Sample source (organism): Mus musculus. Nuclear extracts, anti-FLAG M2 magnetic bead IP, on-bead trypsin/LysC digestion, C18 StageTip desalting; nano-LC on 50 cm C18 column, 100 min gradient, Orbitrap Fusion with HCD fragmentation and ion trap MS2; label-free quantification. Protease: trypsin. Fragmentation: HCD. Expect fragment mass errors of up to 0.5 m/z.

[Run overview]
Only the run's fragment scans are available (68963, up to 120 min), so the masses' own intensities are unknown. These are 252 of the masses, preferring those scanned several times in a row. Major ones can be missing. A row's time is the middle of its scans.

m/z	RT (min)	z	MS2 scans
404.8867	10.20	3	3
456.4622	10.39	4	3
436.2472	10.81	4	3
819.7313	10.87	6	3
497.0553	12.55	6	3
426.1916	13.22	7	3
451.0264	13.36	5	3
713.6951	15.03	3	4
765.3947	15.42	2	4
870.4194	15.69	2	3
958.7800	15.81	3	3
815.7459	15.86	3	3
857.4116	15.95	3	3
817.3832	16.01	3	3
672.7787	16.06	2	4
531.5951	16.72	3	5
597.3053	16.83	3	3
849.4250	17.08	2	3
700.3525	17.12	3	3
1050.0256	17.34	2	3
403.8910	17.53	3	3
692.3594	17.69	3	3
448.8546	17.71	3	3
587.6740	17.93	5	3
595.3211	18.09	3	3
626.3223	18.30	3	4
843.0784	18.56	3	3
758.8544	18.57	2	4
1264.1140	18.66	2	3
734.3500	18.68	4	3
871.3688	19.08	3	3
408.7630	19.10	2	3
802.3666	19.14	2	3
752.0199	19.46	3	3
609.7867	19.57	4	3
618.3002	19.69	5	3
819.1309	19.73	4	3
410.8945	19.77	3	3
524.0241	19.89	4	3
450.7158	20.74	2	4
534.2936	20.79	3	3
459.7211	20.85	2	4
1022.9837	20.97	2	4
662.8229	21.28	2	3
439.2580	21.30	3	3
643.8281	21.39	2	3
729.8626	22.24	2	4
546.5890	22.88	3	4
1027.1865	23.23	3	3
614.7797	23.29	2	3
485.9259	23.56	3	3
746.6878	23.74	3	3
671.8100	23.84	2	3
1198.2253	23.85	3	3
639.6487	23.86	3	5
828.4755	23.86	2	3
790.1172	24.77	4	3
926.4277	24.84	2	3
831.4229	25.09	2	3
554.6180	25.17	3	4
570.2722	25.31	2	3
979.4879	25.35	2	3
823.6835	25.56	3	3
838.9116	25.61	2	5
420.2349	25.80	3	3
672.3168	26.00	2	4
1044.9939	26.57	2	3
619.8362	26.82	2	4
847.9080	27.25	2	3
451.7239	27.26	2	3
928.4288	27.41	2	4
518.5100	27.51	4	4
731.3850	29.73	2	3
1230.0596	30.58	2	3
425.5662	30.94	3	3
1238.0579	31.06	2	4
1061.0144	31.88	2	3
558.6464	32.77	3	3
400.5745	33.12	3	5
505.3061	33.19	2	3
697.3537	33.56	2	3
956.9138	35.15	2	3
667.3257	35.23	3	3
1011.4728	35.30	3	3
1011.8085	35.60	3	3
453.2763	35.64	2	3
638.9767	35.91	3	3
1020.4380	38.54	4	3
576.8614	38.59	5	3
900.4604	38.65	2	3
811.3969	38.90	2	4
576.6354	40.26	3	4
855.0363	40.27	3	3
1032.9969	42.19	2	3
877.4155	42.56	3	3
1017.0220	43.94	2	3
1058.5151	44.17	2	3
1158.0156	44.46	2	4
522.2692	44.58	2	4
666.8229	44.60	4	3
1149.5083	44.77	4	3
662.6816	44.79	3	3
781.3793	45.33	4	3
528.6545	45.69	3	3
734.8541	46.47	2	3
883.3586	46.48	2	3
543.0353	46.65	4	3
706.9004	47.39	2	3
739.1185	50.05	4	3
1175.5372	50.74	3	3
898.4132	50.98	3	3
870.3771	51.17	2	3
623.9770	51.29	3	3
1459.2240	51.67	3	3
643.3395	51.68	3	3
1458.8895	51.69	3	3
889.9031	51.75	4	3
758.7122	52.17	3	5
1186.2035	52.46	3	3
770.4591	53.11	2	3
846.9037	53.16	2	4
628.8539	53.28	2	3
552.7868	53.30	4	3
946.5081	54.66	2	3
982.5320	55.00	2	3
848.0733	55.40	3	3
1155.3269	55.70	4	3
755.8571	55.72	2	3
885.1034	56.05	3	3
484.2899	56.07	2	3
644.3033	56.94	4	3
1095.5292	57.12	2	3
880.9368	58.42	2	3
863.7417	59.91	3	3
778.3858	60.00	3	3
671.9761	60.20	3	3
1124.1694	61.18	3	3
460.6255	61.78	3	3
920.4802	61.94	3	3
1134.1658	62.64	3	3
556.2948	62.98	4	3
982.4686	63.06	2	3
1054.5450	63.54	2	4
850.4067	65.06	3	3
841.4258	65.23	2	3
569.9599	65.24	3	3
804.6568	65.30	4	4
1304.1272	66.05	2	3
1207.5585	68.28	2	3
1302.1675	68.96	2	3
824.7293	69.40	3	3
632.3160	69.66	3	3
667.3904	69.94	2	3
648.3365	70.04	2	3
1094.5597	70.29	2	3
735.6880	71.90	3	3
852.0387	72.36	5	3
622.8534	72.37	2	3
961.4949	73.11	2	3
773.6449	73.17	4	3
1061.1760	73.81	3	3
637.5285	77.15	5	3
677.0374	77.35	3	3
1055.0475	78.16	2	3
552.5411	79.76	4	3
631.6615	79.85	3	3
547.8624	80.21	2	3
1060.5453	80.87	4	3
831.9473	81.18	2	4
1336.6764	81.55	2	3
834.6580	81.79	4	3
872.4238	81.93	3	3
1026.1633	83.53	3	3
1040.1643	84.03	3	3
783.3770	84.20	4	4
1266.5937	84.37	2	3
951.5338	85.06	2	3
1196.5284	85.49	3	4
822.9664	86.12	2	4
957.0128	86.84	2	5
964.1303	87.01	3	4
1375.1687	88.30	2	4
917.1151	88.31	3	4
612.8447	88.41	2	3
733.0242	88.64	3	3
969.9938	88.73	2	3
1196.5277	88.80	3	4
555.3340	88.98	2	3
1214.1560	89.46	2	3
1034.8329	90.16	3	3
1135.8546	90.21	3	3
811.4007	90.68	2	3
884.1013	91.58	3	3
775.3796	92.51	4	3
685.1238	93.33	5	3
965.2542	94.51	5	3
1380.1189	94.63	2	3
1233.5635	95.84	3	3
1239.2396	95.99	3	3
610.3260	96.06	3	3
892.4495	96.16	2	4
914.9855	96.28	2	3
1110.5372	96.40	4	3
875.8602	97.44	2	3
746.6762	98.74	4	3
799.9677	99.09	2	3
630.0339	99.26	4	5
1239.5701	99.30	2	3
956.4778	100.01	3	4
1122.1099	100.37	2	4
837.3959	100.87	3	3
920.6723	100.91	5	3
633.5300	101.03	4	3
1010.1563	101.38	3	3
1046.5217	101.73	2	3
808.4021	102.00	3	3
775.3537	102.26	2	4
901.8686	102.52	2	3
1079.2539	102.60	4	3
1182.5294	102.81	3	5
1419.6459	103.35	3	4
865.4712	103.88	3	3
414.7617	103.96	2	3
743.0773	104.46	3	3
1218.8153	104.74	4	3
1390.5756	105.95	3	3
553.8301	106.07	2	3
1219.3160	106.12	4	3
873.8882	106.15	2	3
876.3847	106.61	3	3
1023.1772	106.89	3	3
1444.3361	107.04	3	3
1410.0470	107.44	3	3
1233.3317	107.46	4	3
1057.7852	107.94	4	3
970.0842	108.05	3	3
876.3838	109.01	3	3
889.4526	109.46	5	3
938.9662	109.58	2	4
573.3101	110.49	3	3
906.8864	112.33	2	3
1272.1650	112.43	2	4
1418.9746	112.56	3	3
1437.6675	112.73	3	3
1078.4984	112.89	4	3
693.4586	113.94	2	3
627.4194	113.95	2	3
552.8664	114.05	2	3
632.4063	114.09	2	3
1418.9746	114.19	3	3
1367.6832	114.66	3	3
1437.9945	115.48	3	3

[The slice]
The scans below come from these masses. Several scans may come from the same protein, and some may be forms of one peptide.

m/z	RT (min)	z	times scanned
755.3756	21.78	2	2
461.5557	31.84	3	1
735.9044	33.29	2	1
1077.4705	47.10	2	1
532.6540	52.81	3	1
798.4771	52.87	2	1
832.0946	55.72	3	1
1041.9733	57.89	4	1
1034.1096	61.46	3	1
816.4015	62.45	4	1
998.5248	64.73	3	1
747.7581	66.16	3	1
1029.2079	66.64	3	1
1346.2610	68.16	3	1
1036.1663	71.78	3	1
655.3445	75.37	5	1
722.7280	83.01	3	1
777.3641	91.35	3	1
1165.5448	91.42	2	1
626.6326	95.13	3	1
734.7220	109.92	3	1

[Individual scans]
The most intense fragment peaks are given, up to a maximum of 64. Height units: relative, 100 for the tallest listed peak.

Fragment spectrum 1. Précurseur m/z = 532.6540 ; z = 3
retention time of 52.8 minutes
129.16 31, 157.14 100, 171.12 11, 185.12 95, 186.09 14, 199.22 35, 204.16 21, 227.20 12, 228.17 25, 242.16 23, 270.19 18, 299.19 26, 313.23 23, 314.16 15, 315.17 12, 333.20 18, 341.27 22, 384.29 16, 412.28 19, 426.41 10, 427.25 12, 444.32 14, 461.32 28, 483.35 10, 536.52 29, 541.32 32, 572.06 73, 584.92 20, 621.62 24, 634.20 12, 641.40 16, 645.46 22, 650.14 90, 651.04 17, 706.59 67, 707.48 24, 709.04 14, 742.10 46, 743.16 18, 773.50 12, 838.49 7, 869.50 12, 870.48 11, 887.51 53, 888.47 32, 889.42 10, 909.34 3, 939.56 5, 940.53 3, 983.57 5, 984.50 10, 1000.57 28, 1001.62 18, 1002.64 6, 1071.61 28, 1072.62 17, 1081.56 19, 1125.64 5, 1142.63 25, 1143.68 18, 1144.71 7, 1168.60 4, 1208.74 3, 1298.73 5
Fragment ions: 204.16 is y2, 333.20 is y3, 461.32 is y4, 645.46 is y6, 773.50 is y7, 887.51 is y8, 1000.57 is y9, 1071.61 is y10, 536.52 is y10^2+, 1142.63 is y11, 572.06 is y11^2+, 621.62 is y12^2+, 1298.73 is y13, 650.14 is y13^2+, 706.59 is y14^2+, 742.10 is y15^2+, 185.12 is b2, 412.28 is b9^2+, 129.16 is y1-H2O, 869.50 is y8-H2O, 983.57 is y9-NH3, 1125.64 is y11-NH3, 157.14 is a2, 270.19 is a3, 444.32 is y8^2+ or y4-NH3, 888.47 is y8 isotope, 1001.62 is y9 isotope, 1072.62 is y10 isotope, 1143.68 is y11 isotope
Peptide matches:
  IALGVAAINQAIKEGK: high
From: IQ motif containing GTPase activating protein 3 (Iqgap3, B9EKT6)

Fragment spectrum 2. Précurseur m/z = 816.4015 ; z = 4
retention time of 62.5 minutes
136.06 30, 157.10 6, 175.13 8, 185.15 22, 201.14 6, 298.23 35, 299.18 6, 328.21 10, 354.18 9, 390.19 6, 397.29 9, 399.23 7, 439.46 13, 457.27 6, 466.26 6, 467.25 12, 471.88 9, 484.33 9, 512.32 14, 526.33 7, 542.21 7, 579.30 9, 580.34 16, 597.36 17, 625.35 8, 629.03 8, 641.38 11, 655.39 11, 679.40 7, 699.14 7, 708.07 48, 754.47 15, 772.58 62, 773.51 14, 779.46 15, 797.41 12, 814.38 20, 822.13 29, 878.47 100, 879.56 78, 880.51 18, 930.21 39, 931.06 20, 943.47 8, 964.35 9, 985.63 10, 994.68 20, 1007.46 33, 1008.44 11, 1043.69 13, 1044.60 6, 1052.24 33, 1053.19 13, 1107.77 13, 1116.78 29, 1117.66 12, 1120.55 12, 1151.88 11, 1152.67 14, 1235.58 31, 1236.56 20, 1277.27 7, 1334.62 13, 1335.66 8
Fragment ions: 175.13 is y1, 1043.69 is y10, 629.03 is y12^2+, 679.40 is y13^2+, 708.07 is y14^2+, 772.58 is y15^2+, 822.13 is y16^2+, 930.21 is y18^2+, 994.68 is y19^2+, 1052.24 is y20^2+, 1116.78 is y21^2+, 1151.88 is y22^2+, 1277.27 is y24^2+, 484.33 is b4, 597.36 is b5, 797.41 is b7, 399.23 is b7^2+, 157.10 is y1-H2O, 985.63 is y19-H2O^2+, 354.18 is b3-NH3, 466.26 is b4-H2O, 467.25 is b4-NH3, 580.34 is b5-NH3, 779.46 is b7-H2O, 943.47 is b8-NH3, 579.30 is b5-H2O or y11^2+, 136.06 is immonium Y
Peptide matches:
  QQNLILSYAEDETDVEGTVNGVTHTSTGKR: high
From: a variant or close relative of DnaJ homolog subfamily A member 3, mitochondrial (Dnaja3, Q99M87)

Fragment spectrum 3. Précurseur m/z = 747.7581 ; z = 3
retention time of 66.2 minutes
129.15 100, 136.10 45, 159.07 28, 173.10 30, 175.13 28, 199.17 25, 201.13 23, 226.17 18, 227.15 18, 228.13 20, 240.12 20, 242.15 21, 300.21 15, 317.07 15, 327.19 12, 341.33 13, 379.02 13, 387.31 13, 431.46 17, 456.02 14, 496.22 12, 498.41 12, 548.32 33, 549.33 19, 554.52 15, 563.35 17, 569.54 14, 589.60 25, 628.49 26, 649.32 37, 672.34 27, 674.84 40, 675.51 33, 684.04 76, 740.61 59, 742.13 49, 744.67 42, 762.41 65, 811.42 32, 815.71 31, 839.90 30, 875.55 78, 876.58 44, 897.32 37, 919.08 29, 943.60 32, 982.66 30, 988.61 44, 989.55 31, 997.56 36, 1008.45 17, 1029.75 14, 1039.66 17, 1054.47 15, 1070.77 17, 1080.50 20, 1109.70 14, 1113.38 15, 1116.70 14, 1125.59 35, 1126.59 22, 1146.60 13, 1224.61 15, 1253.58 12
Fragment ions: 175.13 is y1, 226.17 is y3^2+, 548.32 is y4, 649.32 is y5, 762.41 is y6, 875.55 is y7, 988.61 is y8, 1116.70 is y9, 242.15 is b2, 341.33 is b3, 997.56 is b8, 1125.59 is b9, 563.35 is b9^2+, 1253.58 is b10, 684.04 is b11^2+, 740.61 is b12^2+, 554.52 is b9-H2O^2+, 742.13 is precursor-H2O^3+, 876.58 is y7 isotope, 989.55 is y8 isotope, 1126.59 is b9 isotope
Peptide matches:
  QLVRLEEEQKLILTPFER: high
From: Large subunit GTPase 1 homolog (Lsg1, Q3UM18)

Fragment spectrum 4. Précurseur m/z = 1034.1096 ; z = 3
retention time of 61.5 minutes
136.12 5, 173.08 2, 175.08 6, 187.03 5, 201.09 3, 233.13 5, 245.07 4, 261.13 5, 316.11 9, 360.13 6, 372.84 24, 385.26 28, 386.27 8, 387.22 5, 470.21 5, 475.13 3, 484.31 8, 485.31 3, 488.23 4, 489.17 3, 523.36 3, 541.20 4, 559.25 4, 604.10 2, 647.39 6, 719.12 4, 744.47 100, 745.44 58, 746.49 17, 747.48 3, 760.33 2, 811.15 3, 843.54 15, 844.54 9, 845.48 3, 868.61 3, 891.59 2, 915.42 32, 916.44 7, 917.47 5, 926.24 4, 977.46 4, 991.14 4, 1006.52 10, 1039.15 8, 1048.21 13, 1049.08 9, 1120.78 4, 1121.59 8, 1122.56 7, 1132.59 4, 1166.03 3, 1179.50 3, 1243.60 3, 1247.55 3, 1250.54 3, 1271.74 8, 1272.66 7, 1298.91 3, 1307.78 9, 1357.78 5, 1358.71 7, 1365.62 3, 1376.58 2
Fragment ions: 175.08 is y1, 385.26 is y3, 484.31 is y4, 647.39 is y5, 744.47 is y6, 372.84 is y6^2+, 843.54 is y7, 1006.52 is y8, 1121.59 is y9, 1250.54 is y10, 1365.62 is y11, 1271.74 is y22^2+, 1357.78 is y24^2+, 187.03 is b2, 316.11 is b3, 488.23 is b5, 559.25 is b6, 760.33 is b9, 1132.59 is b12, 1247.55 is b13, 1376.58 is b14, 1048.21 is b20^2+, 1358.71 is b25^2+, 470.21 is b5-H2O, 541.20 is b6-H2O, 136.12 is immonium Y, 386.27 is y3 isotope, 485.31 is y4 isotope, 745.44 is y6 isotope, 844.54 is y7 isotope, 1122.56 is y9 isotope
Peptide matches:
  ADEATAGGSRSEDEDEDDEDYVPYVPLR: high
From: Probable ATP-dependent RNA helicase DDX41 (Ddx41, Q91VN6)

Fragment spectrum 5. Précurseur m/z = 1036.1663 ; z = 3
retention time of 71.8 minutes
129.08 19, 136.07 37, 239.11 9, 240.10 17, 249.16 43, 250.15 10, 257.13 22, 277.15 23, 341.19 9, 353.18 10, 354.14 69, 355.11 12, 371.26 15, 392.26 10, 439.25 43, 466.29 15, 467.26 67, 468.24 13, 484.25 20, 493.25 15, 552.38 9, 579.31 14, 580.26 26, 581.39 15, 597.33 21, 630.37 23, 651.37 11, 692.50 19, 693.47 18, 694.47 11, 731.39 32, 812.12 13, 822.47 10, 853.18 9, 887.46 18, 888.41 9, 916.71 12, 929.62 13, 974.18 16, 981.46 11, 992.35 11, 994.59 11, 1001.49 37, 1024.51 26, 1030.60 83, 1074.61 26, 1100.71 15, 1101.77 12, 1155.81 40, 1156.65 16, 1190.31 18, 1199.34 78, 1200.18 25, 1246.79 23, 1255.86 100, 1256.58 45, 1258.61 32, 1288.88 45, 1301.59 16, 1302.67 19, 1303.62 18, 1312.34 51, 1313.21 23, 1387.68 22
Compared with scan 2, the neutral mass is about 156.10 Da lighter. The peaks in common include that scan's b4 and b5. Moved by the same mass, divided by the ion's charge: scan 2's y10 to 887.46 (y9 here), y19^2+ to 916.71 (y18^2+ here), y20^2+ to 974.18 (y19^2+ here), y24^2+ to 1199.34 (y23^2+ here).
Fragment ions: 392.26 is y4, 493.25 is y5, 630.37 is y6, 731.39 is y7, 887.46 is y9, 1001.49 is y10, 1100.71 is y11, 1258.61 is y13, 1387.68 is y14, 916.71 is y18^2+, 974.18 is y19^2+, 1155.81 is y22^2+, 1199.34 is y23^2+, 1255.86 is y24^2+, 1312.34 is y25^2+, 257.13 is b2, 371.26 is b3, 484.25 is b4, 597.33 is b5, 239.11 is b2-H2O, 240.10 is b2-NH3, 353.18 is b3-H2O, 354.14 is b3-NH3, 466.29 is b4-H2O, 467.26 is b4-NH3, 579.31 is b5-H2O, 580.26 is b5-NH3, 129.08 is y1-H2O or b2^2+, 136.07 is immonium Y, 355.11 is b3-NH3 isotope, 468.24 is b4-NH3 isotope, 888.41 is y9 isotope, 1101.77 is y11 isotope
Peptide matches:
  QQNLILSYAEDETDVEGTVNGVTHTSTGK: high
From: a variant or close relative of DnaJ homolog subfamily A member 3, mitochondrial (Dnaja3, Q99M87)

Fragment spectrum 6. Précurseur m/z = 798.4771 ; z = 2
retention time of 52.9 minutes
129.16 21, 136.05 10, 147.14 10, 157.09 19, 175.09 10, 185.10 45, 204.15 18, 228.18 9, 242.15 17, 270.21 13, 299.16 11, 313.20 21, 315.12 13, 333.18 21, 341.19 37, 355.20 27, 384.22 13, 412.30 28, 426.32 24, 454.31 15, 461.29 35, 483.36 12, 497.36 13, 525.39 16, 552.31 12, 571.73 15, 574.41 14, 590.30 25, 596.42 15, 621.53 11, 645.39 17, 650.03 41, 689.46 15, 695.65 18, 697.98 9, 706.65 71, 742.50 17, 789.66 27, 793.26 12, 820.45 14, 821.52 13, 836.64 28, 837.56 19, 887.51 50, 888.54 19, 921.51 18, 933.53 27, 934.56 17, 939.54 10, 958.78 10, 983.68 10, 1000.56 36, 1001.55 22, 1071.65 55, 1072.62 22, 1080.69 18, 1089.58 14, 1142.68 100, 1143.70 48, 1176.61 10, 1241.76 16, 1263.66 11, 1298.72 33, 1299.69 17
Same neutral mass as scan 1, at another charge and at about the same time. Shared peaks include scan 1's y8, y9, y10, y11, y12^2+, y13, y13^2+ and y14^2+.
Fragment ions: 147.14 is y1, 204.15 is y2, 333.18 is y3, 461.29 is y4, 574.41 is y5, 645.39 is y6, 887.51 is y8, 1000.56 is y9, 1071.65 is y10, 1142.68 is y11, 1241.76 is y12, 621.53 is y12^2+, 1298.72 is y13, 650.03 is y13^2+, 706.65 is y14^2+, 185.10 is b2, 355.20 is b4, 454.31 is b5, 525.39 is b6, 596.42 is b7, 1263.66 is b13, 129.16 is y1-H2O, 933.53 is b10-H2O, 157.09 is a2, 270.21 is a3, 426.32 is a5, 497.36 is a6, 789.66 is precursor-H2O^2+, 888.54 is y8 isotope, 1001.55 is y9 isotope, 1072.62 is y10 isotope, 1143.70 is y11 isotope, 1299.69 is y13 isotope
Peptide matches:
  IALGVAAINQAIKEGK: high
From: IQ motif containing GTPase activating protein 3 (Iqgap3, B9EKT6)

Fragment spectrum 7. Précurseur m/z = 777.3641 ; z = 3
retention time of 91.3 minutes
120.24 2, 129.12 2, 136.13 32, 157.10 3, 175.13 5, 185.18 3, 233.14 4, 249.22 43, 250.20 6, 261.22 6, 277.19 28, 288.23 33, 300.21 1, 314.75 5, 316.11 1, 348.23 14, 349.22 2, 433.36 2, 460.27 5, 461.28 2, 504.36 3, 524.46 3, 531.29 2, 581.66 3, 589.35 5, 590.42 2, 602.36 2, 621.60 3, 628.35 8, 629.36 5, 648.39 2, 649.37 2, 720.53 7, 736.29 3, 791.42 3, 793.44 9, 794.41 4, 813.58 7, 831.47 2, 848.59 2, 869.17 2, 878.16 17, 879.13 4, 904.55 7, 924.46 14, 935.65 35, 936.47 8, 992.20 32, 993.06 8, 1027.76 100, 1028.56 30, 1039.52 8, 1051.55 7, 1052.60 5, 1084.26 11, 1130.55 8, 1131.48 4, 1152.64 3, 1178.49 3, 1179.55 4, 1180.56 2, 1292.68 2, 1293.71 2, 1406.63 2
Fragment ions: 175.13 is y1, 288.23 is y2, 460.27 is y4, 589.35 is y5, 736.29 is y6, 793.44 is y7, 924.46 is y8, 1039.52 is y9, 1152.64 is y10, 720.53 is y12^2+, 813.58 is y14^2+, 878.16 is y15^2+, 935.65 is y16^2+, 992.20 is y17^2+, 1027.76 is y18^2+, 1084.26 is y19^2+, 277.19 is b2, 348.23 is b3, 524.46 is b9^2+, 1178.49 is b10, 1406.63 is b12, 157.10 is y1-H2O, 249.22 is a2, 120.24 is immonium F, 136.13 is immonium Y, 590.42 is y5 isotope, 794.41 is y7 isotope
Peptide matches:
  YLALDEADRMIDMGFEGDIR: high
From: Probable ATP-dependent RNA helicase DDX41 (Ddx41, Q91VN6)

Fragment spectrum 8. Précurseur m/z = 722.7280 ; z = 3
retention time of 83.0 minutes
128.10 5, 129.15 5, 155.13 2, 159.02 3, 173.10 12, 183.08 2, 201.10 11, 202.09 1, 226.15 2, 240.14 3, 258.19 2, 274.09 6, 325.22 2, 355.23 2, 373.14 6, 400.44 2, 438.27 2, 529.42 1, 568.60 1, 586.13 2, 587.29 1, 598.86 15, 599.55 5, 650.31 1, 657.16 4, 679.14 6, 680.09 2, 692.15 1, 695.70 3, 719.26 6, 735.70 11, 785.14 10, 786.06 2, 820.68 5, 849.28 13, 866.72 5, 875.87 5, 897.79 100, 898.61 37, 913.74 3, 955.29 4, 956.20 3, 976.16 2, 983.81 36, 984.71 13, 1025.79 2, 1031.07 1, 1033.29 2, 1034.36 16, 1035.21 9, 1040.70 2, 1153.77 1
Fragment ions: 586.13 is y10^2+, 679.14 is y11^2+, 735.70 is y12^2+, 785.14 is y13^2+, 820.68 is y14^2+, 849.28 is y15^2+, 897.79 is y16^2+, 598.86 is y16^3+, 955.29 is y17^2+, 983.81 is y18^2+, 1034.36 is y19^2+, 201.10 is b2, 258.19 is b3, 373.14 is b4, 183.08 is b2-H2O, 240.14 is b3-H2O, 173.10 is a2 or y3^2+, 159.02 is immonium W
Peptide matches:
  VTGDPGAVLWLEEIRQGVAR: high
From: IQ motif containing GTPase activating protein 3 (Iqgap3, B9EKT6)

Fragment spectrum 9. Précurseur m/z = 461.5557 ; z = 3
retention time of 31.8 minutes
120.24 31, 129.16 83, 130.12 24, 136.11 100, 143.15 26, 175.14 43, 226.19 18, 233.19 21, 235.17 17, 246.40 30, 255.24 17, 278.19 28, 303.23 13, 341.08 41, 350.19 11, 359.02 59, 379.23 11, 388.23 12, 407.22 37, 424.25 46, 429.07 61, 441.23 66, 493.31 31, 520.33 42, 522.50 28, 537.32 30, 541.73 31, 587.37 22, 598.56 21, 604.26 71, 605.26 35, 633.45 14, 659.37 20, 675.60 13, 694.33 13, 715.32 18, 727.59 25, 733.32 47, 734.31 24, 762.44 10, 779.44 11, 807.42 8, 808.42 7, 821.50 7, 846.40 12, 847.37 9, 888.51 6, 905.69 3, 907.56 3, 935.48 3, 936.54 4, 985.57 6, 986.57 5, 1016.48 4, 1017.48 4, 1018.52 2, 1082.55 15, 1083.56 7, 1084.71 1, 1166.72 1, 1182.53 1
Fragment ions: 175.14 is y1, 278.19 is y2, 441.23 is y3, 604.26 is y4, 733.32 is y5, 846.40 is y6, 1016.48 is y8, 424.25 is b4, 537.32 is b5, 779.44 is b7, 715.32 is y5-H2O, 350.19 is b3-NH3, 407.22 is b4-NH3, 762.44 is b7-NH3, 136.11 is immonium Y, 605.26 is y4 isotope, 734.31 is y5 isotope
Peptide matches:
  QTHGILEYYCR: high
From: Probable ATP-dependent RNA helicase DDX41 (Ddx41, Q91VN6)

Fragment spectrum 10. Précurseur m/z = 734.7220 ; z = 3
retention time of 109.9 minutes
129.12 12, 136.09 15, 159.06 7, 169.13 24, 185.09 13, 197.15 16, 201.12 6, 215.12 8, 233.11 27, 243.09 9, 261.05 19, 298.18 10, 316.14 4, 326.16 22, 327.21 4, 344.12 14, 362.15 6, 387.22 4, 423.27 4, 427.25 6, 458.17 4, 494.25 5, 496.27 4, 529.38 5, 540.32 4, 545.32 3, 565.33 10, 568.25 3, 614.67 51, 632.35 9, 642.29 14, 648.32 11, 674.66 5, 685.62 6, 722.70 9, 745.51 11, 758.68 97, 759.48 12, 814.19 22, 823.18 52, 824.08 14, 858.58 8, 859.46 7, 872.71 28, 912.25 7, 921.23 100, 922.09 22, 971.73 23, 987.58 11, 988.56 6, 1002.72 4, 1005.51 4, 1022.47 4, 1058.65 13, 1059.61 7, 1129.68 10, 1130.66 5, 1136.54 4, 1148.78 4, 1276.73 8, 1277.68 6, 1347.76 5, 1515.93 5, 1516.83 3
Fragment ions: 545.32 is y4, 632.35 is y5, 745.51 is y6, 858.58 is y7, 987.58 is y8, 494.25 is y8^2+, 1058.65 is y9, 1129.68 is y10, 565.33 is y10^2+, 1276.73 is y11, 1347.76 is y12, 674.66 is y12^2+, 1515.93 is y14, 758.68 is y14^2+, 823.18 is y15^2+, 872.71 is y16^2+, 921.23 is y17^2+, 614.67 is y17^3+, 971.73 is y18^2+, 648.32 is y18^3+, 261.05 is b2, 362.15 is b3, 129.12 is y1-H2O, 814.19 is y15-H2O^2+, 912.25 is y17-H2O^2+, 243.09 is b2-H2O, 540.32 is b5-H2O, 233.11 is a2, 344.12 is b3-H2O or b6^2+, 988.56 is y8 isotope, 1059.61 is y9 isotope, 1130.66 is y10 isotope, 1277.68 is y11 isotope, 1516.83 is y14 isotope
Peptide matches:
  EMTPVEPAAFAAELISRLEK: high
From: Axin-2 (Axin2, O88566)

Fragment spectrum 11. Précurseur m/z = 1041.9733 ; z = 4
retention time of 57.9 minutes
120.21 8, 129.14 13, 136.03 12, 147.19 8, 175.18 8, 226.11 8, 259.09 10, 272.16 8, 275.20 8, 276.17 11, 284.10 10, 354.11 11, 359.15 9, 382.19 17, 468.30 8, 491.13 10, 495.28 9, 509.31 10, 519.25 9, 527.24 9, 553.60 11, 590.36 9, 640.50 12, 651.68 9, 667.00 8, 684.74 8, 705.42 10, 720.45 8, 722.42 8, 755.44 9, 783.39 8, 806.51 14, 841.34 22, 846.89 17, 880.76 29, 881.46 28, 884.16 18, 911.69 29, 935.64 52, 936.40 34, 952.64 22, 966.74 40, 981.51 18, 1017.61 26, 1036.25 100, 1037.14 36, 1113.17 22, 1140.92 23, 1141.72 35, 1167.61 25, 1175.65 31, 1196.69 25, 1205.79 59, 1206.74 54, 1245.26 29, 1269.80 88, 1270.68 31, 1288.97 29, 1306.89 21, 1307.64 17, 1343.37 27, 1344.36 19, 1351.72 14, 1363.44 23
Fragment ions: 147.19 is y1, 275.20 is y2, 519.25 is y4, 590.36 is y5, 705.42 is y6, 806.51 is y7, 935.64 is y8, 468.30 is y8^2+, 911.69 is y16^2+, 1140.92 is y20^2+, 1205.79 is y21^2+, 1269.80 is y22^2+, 846.89 is y22^3+, 1343.37 is y23^2+, 1175.65 is y30^3+, 359.15 is b4, 527.24 is b6, 640.50 is b7, 755.44 is b8, 129.14 is y1-H2O, 1196.69 is y21-H2O^2+, 284.10 is b3-H2O, 509.31 is b6-H2O, 120.21 is immonium F, 136.03 is immonium Y
Peptide matches:
  LSTGPALDSEYSEEFQEDDTQSEKEQDAVETDAMIKK with an M+1 precursor: high
From: Replication factor C subunit 1 (Rfc1, P35601)

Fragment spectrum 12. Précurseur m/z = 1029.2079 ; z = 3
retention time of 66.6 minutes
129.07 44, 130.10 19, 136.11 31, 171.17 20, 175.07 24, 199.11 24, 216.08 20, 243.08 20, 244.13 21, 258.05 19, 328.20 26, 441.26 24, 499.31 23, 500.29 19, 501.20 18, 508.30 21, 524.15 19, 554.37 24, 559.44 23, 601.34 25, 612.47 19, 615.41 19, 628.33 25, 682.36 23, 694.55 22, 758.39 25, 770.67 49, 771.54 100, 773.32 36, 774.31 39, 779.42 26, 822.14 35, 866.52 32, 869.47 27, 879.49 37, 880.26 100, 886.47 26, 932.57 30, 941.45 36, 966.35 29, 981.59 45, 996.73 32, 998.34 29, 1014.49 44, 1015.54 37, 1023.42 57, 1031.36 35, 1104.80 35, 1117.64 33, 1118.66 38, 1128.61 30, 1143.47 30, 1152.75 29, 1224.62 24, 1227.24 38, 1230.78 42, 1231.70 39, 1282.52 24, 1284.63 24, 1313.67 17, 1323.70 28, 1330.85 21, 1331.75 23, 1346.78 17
Fragment ions: 682.36 is y6, 779.42 is y7, 866.52 is y8, 981.59 is y9, 612.47 is y11^2+, 770.67 is y14^2+, 199.11 is b2, 328.20 is b3, 441.26 is b4, 554.37 is b5, 932.57 is b8, 524.15 is b9^2+, 1117.64 is b10, 559.44 is b10^2+, 1230.78 is b11, 773.32 is b14^2+, 129.07 is y1-H2O, 869.47 is y16-H2O^2+, 1313.67 is y24-H2O^2+, 171.17 is a2, 136.11 is immonium Y, 1231.70 is b11 isotope
Peptide matches:
  VVELLLQHNALVNTPGYQNDSPLHDAVK with an M+1 precursor: low
  VVELLLQHNALVNTPGYQN(deam)DSPLHDAVK: very low
  VVELLLQHN(deam)ALVNTPGYQNDSPLHDAVK: very low
  VVELLLQHNALVNTPGYQ(deam)NDSPLHDAVK: very low
From: BRCA1-associated RING domain protein 1 (Bard1, O70445)

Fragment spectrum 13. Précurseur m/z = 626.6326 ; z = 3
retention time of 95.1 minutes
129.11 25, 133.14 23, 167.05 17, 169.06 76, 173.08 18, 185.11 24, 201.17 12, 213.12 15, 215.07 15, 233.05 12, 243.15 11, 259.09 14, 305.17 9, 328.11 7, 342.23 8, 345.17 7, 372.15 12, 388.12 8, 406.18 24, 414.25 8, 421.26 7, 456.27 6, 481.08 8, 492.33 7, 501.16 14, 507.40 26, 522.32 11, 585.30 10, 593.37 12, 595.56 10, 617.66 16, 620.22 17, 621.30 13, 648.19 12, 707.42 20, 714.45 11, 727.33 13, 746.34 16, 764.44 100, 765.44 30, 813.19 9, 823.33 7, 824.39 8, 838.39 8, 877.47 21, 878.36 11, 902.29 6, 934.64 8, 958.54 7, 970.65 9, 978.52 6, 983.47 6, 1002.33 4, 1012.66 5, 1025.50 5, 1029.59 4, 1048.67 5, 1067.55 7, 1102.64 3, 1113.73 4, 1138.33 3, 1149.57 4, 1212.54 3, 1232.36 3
Fragment ions: 305.17 is y3, 406.18 is y4, 507.40 is y5, 620.22 is y6, 707.42 is y7, 764.44 is y8, 877.47 is y9, 978.52 is y10, 1212.54 is y12, 813.19 is b6, 129.11 is y1-H2O, 388.12 is y4-H2O, 243.15 is b2-H2O, 372.15 is b3-H2O, 648.19 is b5-H2O, 983.47 is b8-H2O, 492.33 is b8-H2O^2+, 233.05 is a2, 501.16 is b4-H2O or b8^2+, 765.44 is y8 isotope, 878.36 is y9 isotope
Peptide matches:
  EMEEFFSTLGSLTTGTK: high
From: Rho GTPase-activating protein 22 (Arhgap22, Q8BL80)

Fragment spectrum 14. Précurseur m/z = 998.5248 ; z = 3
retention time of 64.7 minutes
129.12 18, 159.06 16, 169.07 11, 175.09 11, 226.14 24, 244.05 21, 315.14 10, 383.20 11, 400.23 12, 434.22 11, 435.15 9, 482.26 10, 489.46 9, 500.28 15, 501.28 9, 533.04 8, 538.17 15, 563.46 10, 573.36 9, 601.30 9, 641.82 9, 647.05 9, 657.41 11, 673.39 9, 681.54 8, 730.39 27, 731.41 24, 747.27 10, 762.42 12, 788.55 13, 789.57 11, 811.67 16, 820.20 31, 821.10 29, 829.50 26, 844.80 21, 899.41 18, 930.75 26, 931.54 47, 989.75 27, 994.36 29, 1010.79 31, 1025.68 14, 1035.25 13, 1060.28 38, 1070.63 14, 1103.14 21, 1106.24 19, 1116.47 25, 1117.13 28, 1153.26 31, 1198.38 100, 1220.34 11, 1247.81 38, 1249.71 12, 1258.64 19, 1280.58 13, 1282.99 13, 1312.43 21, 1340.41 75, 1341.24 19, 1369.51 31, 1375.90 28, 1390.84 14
Fragment ions: 601.30 is y11^2+, 1258.64 is y12, 1010.79 is y18^2+, 1060.28 is y19^2+, 1116.47 is y20^2+, 1198.38 is y21^2+, 1247.81 is y22^2+, 1340.41 is y25^2+, 1375.90 is y26^2+, 244.05 is b3, 315.14 is b4, 500.28 is b7, 762.42 is b9, 129.12 is y1-H2O, 226.14 is b3-H2O, 482.26 is b7-H2O
Peptide matches:
  GSVAGGAVYLVYDQELLGPSDKSEAALRK: fairly high
From: MICOS complex subunit MIC13 (Micos13, Q8R404)

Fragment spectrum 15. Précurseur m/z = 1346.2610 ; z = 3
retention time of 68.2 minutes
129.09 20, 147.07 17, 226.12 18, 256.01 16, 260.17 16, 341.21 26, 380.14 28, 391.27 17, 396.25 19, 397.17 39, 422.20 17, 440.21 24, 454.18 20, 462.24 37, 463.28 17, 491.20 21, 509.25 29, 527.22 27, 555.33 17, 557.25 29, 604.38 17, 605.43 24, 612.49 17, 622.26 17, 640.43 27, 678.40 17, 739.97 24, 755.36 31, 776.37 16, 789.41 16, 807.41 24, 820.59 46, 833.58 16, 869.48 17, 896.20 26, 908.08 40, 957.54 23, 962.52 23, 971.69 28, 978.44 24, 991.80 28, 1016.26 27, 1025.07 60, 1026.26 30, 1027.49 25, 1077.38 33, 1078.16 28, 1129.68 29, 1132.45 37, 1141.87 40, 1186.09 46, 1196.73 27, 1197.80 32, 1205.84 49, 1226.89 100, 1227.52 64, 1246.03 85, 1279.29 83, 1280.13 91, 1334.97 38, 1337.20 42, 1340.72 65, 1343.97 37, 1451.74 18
Fragment ions: 147.07 is y1, 260.17 is y2, 391.27 is y3, 462.24 is y4, 678.40 is y6, 807.41 is y7, 1077.38 is y19^2+, 1141.87 is y20^2+, 1205.84 is y21^2+, 1279.29 is y22^2+, 896.20 is y23^3+, 1451.74 is y25^2+, 1226.89 is y32^3+, 527.22 is b6, 640.43 is b7, 755.36 is b8, 971.69 is b10, 1280.13 is b23^2+, 129.09 is y1-H2O, 789.41 is y7-H2O, 1196.73 is y21-H2O^2+, 341.21 is b4-H2O, 509.25 is b6-H2O, 622.26 is b7-H2O, 1343.97 is y23^2+ or b24^2+
Peptide matches:
  LSTGPALDSEYSEEFQEDDTQSEKEQDAVETDAMIK with an M+1 precursor: low
  LSTGPALDSEYSEEFQEDDTQSEKEQ(deam)DAVETDAMIK: very low
  LSTGPALDSEYSEEFQEDDTQ(deam)SEKEQDAVETDAMIK: very low
From: Replication factor C subunit 1 (Rfc1, P35601), if the peptide is right

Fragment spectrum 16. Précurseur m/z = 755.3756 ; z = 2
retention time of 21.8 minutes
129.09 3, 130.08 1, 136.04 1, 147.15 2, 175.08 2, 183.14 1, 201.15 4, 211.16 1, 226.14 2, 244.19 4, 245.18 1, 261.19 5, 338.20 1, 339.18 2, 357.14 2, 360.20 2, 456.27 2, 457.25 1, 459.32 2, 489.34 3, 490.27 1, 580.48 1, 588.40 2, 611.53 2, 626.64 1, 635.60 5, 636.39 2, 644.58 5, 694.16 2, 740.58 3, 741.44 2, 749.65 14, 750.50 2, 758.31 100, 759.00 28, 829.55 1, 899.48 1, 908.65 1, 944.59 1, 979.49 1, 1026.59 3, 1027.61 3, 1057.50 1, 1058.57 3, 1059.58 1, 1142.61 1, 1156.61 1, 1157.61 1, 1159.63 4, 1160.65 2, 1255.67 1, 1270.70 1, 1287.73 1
Fragment ions: none
Peptide matches: unknown

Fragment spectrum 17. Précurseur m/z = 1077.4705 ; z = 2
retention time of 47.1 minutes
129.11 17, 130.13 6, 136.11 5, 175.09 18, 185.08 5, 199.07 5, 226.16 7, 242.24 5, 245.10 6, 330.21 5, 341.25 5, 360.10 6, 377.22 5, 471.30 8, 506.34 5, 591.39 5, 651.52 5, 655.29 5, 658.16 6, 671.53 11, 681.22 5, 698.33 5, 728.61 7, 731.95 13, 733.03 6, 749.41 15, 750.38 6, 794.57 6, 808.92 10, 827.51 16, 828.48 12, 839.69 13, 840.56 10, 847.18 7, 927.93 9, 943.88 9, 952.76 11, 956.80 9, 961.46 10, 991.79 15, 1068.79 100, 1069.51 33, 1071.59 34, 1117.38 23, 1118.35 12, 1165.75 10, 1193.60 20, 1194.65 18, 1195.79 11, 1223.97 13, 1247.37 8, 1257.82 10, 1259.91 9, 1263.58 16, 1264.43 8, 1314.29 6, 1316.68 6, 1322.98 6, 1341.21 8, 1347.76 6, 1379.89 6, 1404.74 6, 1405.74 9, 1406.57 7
Fragment ions: 175.09 is y1, 377.22 is y3, 506.34 is y4, 749.41 is y6, 961.46 is y8, 1193.60 is b9, 1405.74 is b11, 1068.79 is precursor-H2O^2+, 136.11 is immonium Y, 750.38 is y6 isotope, 1194.65 is b9 isotope, 1406.57 is b11 isotope
Peptide matches:
  QYSSYNFFRPDNEEAMR: fairly high
From: 6-phosphofructo-2-kinase/fructose-2, 6-biphosphatase 3 splice variant 2 (Pfkfb3, A7UAK5)

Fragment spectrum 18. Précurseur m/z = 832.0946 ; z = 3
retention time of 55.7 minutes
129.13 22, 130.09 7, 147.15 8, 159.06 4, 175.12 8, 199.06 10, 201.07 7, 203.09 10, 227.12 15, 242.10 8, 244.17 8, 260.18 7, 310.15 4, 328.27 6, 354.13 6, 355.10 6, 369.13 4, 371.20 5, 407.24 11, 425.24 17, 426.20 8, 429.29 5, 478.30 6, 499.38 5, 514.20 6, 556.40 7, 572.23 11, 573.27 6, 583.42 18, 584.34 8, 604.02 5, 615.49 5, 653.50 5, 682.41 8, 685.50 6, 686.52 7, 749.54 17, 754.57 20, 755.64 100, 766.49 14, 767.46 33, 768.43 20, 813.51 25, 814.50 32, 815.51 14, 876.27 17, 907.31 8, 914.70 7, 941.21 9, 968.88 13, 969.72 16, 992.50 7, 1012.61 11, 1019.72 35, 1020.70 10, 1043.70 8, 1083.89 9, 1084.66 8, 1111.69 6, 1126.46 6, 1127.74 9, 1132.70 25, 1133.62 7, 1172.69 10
Fragment ions: 175.12 is y1, 583.42 is y5, 682.41 is y6, 1012.61 is y9, 1111.69 is y10, 556.40 is y10^2+, 754.57 is y14^2+, 876.27 is y17^2+, 968.88 is y19^2+, 1019.72 is y20^2+, 1083.89 is y21^2+, 1132.70 is y22^2+, 755.64 is y22^3+, 328.27 is b3, 310.15 is b3-H2O, 203.09 is a2, 584.34 is y5 isotope
Peptide matches:
  TEPETGEGGEPVAEVDSKVPVLVR: high
From: Armadillo repeat containing, X-linked 4 (Armcx4, E9PWM3)

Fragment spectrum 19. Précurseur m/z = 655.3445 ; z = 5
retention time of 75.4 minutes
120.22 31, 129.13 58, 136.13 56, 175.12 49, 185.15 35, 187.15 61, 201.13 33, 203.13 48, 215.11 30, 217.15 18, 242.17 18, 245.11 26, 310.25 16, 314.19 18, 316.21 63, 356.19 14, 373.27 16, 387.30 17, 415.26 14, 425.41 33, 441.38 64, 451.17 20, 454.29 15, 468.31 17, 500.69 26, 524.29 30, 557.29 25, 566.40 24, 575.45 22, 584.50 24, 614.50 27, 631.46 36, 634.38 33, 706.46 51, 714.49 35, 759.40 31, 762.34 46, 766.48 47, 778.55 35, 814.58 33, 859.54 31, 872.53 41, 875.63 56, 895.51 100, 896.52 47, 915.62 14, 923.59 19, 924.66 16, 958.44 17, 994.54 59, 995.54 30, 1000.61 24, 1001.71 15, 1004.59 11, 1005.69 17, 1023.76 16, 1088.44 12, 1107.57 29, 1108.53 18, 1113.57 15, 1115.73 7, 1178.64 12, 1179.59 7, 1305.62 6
Fragment ions: 175.12 is y1, 373.27 is y3, 187.15 is y3^2+, 631.46 is y5, 316.21 is y5^2+, 759.40 is y6, 872.53 is y7, 1000.61 is y8, 1113.57 is y9, 557.29 is y9^2+, 778.55 is y13^2+, 584.50 is b10^2+, 706.46 is b12^2+, 923.59 is b16^2+, 1023.76 is b18^2+, 356.19 is y3-NH3 or b6^2+, 120.22 is immonium F, 1001.71 is y8 isotope
Peptide matches:
  KFAHLLNQSQEDFSAEAELLKLQEEVVR with an M+1 precursor: low
  KFAHLLN(deam)QSQEDFSAEAELLKLQEEVVR: very low
The 1 Da shift has two readings: isotope or deamidation.
From: IQ motif containing GTPase activating protein 3 (Iqgap3, B9EKT6), if the peptide is right

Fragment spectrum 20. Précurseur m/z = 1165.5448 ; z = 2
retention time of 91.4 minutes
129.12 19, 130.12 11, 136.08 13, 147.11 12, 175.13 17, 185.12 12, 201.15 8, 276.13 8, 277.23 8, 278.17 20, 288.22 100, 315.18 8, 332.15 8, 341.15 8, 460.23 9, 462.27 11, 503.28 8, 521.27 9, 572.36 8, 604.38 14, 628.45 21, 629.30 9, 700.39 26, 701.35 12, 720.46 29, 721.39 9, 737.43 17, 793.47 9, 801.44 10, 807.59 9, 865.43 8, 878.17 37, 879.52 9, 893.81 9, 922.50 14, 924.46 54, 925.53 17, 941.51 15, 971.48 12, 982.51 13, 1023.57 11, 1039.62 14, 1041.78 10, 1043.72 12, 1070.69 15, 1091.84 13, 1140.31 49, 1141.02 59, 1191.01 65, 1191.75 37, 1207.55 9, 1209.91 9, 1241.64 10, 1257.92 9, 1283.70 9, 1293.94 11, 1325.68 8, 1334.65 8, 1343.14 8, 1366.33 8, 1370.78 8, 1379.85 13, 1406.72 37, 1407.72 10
The same neutral mass as scan 7, at another charge and at about the same time. Shared peaks include scan 7's y1, y2, y4, y7, y8, y9, y12^2+ and y15^2+.
Fragment ions: 175.13 is y1, 288.22 is y2, 460.23 is y4, 793.47 is y7, 924.46 is y8, 1039.62 is y9, 1283.70 is y11, 720.46 is y12^2+, 878.17 is y15^2+, 277.23 is b2, 1406.72 is b12, 572.36 is y5-NH3, 925.53 is y8 isotope, 1407.72 is b12 isotope
Peptide matches:
  YLALDEADRMIDMGFEGDIR: high
From: Probable ATP-dependent RNA helicase DDX41 (Ddx41, Q91VN6)

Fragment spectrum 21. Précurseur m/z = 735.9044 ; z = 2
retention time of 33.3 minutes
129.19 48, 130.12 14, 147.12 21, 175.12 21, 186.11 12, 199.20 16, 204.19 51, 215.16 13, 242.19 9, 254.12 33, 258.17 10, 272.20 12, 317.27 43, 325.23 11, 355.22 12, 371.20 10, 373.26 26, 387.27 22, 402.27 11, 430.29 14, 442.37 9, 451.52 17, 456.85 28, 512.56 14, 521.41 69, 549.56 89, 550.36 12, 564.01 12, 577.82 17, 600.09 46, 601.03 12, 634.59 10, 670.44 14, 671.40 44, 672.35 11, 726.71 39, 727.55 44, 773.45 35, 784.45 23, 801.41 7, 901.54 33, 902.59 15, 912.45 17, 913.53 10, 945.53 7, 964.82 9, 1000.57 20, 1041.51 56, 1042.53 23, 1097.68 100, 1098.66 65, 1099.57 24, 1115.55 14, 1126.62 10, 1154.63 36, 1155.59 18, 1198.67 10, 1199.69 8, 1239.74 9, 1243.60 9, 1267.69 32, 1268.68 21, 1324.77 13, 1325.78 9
Fragment ions: 147.12 is y1, 204.19 is y2, 317.27 is y3, 430.29 is y4, 671.40 is b7, 784.45 is b8, 912.45 is b9, 456.85 is b9^2+, 1041.51 is b10, 521.41 is b10^2+, 1154.63 is b11, 577.82 is b11^2+, 1267.69 is b12, 634.59 is b12^2+, 1324.77 is b13, 129.19 is y1-H2O, 186.11 is y2-H2O, 670.44 is y6-NH3, 1239.74 is a12, 1126.62 is y11-NH3 or a11, 726.71 is precursor-H2O^2+, 672.35 is b7 isotope, 913.53 is b9 isotope, 1042.53 is b10 isotope, 1155.59 is b11 isotope, 1268.68 is b12 isotope, 1325.78 is b13 isotope
Peptide matches:
  NGRGQSALQEILGK: high
From: IQ motif containing GTPase activating protein 3 (Iqgap3, B9EKT6)

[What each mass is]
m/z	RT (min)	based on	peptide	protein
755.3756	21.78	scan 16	unknown	-
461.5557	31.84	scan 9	QTHGILEYYCR	Ddx41
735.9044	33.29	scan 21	NGRGQSALQEILGK	Iqgap3
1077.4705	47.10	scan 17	QYSSYNFFRPDNEEAMR	Pfkfb3
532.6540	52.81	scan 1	IALGVAAINQAIKEGK	Iqgap3
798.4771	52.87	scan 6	IALGVAAINQAIKEGK	Iqgap3
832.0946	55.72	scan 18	TEPETGEGGEPVAEVDSKVPVLVR	Armcx4
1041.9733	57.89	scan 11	LSTGPALDSEYSEEFQEDDTQSEKEQDAVETDAMIKK with an M+1 precursor	Rfc1
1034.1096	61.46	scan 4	ADEATAGGSRSEDEDEDDEDYVPYVPLR	Ddx41
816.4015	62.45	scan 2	QQNLILSYAEDETDVEGTVNGVTHTSTGKR	a variant or close relative of Dnaja3
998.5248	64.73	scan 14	GSVAGGAVYLVYDQELLGPSDKSEAALRK	Micos13
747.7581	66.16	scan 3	QLVRLEEEQKLILTPFER	Lsg1
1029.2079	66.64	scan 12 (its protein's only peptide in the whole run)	VVELLLQHNALVNTPGYQNDSPLHDAVK with an M+1 precursor (modification uncertain)	Bard1 (rests on one peptide)
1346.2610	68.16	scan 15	LSTGPALDSEYSEEFQEDDTQSEKEQDAVETDAMIK with an M+1 precursor (uncertain)	Rfc1, if the peptide is right
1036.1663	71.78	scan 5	QQNLILSYAEDETDVEGTVNGVTHTSTGK	a variant or close relative of Dnaja3
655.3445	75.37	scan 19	KFAHLLNQSQEDFSAEAELLKLQEEVVR with an M+1 precursor (uncertain)	Iqgap3, if the peptide is right
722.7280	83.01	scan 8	VTGDPGAVLWLEEIRQGVAR	Iqgap3
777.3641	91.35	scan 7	YLALDEADRMIDMGFEGDIR	Ddx41
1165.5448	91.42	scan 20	YLALDEADRMIDMGFEGDIR	Ddx41
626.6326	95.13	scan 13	EMEEFFSTLGSLTTGTK	Arhgap22
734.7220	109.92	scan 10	EMTPVEPAAFAAELISRLEK	Axin2

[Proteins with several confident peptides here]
- Scans 1, 6, 8 and 21: 3 peptides of IQ motif containing GTPase activating protein 3 (Iqgap3, B9EKT6). These scans cover residues 580-599, 610-625 and 1046-1059 of its 1632 residues. Scan 19 may belong here too.
- Scans 2 and 5: 2 peptides of DnaJ homolog subfamily A member 3, mitochondrial (Dnaja3, Q99M87) or of its close relatives.
- Scans 4, 7, 9 and 20: 3 peptides of Probable ATP-dependent RNA helicase DDX41 (Ddx41, Q91VN6). These scans cover residues 13-40, 272-282 and 340-359 of its 622 residues.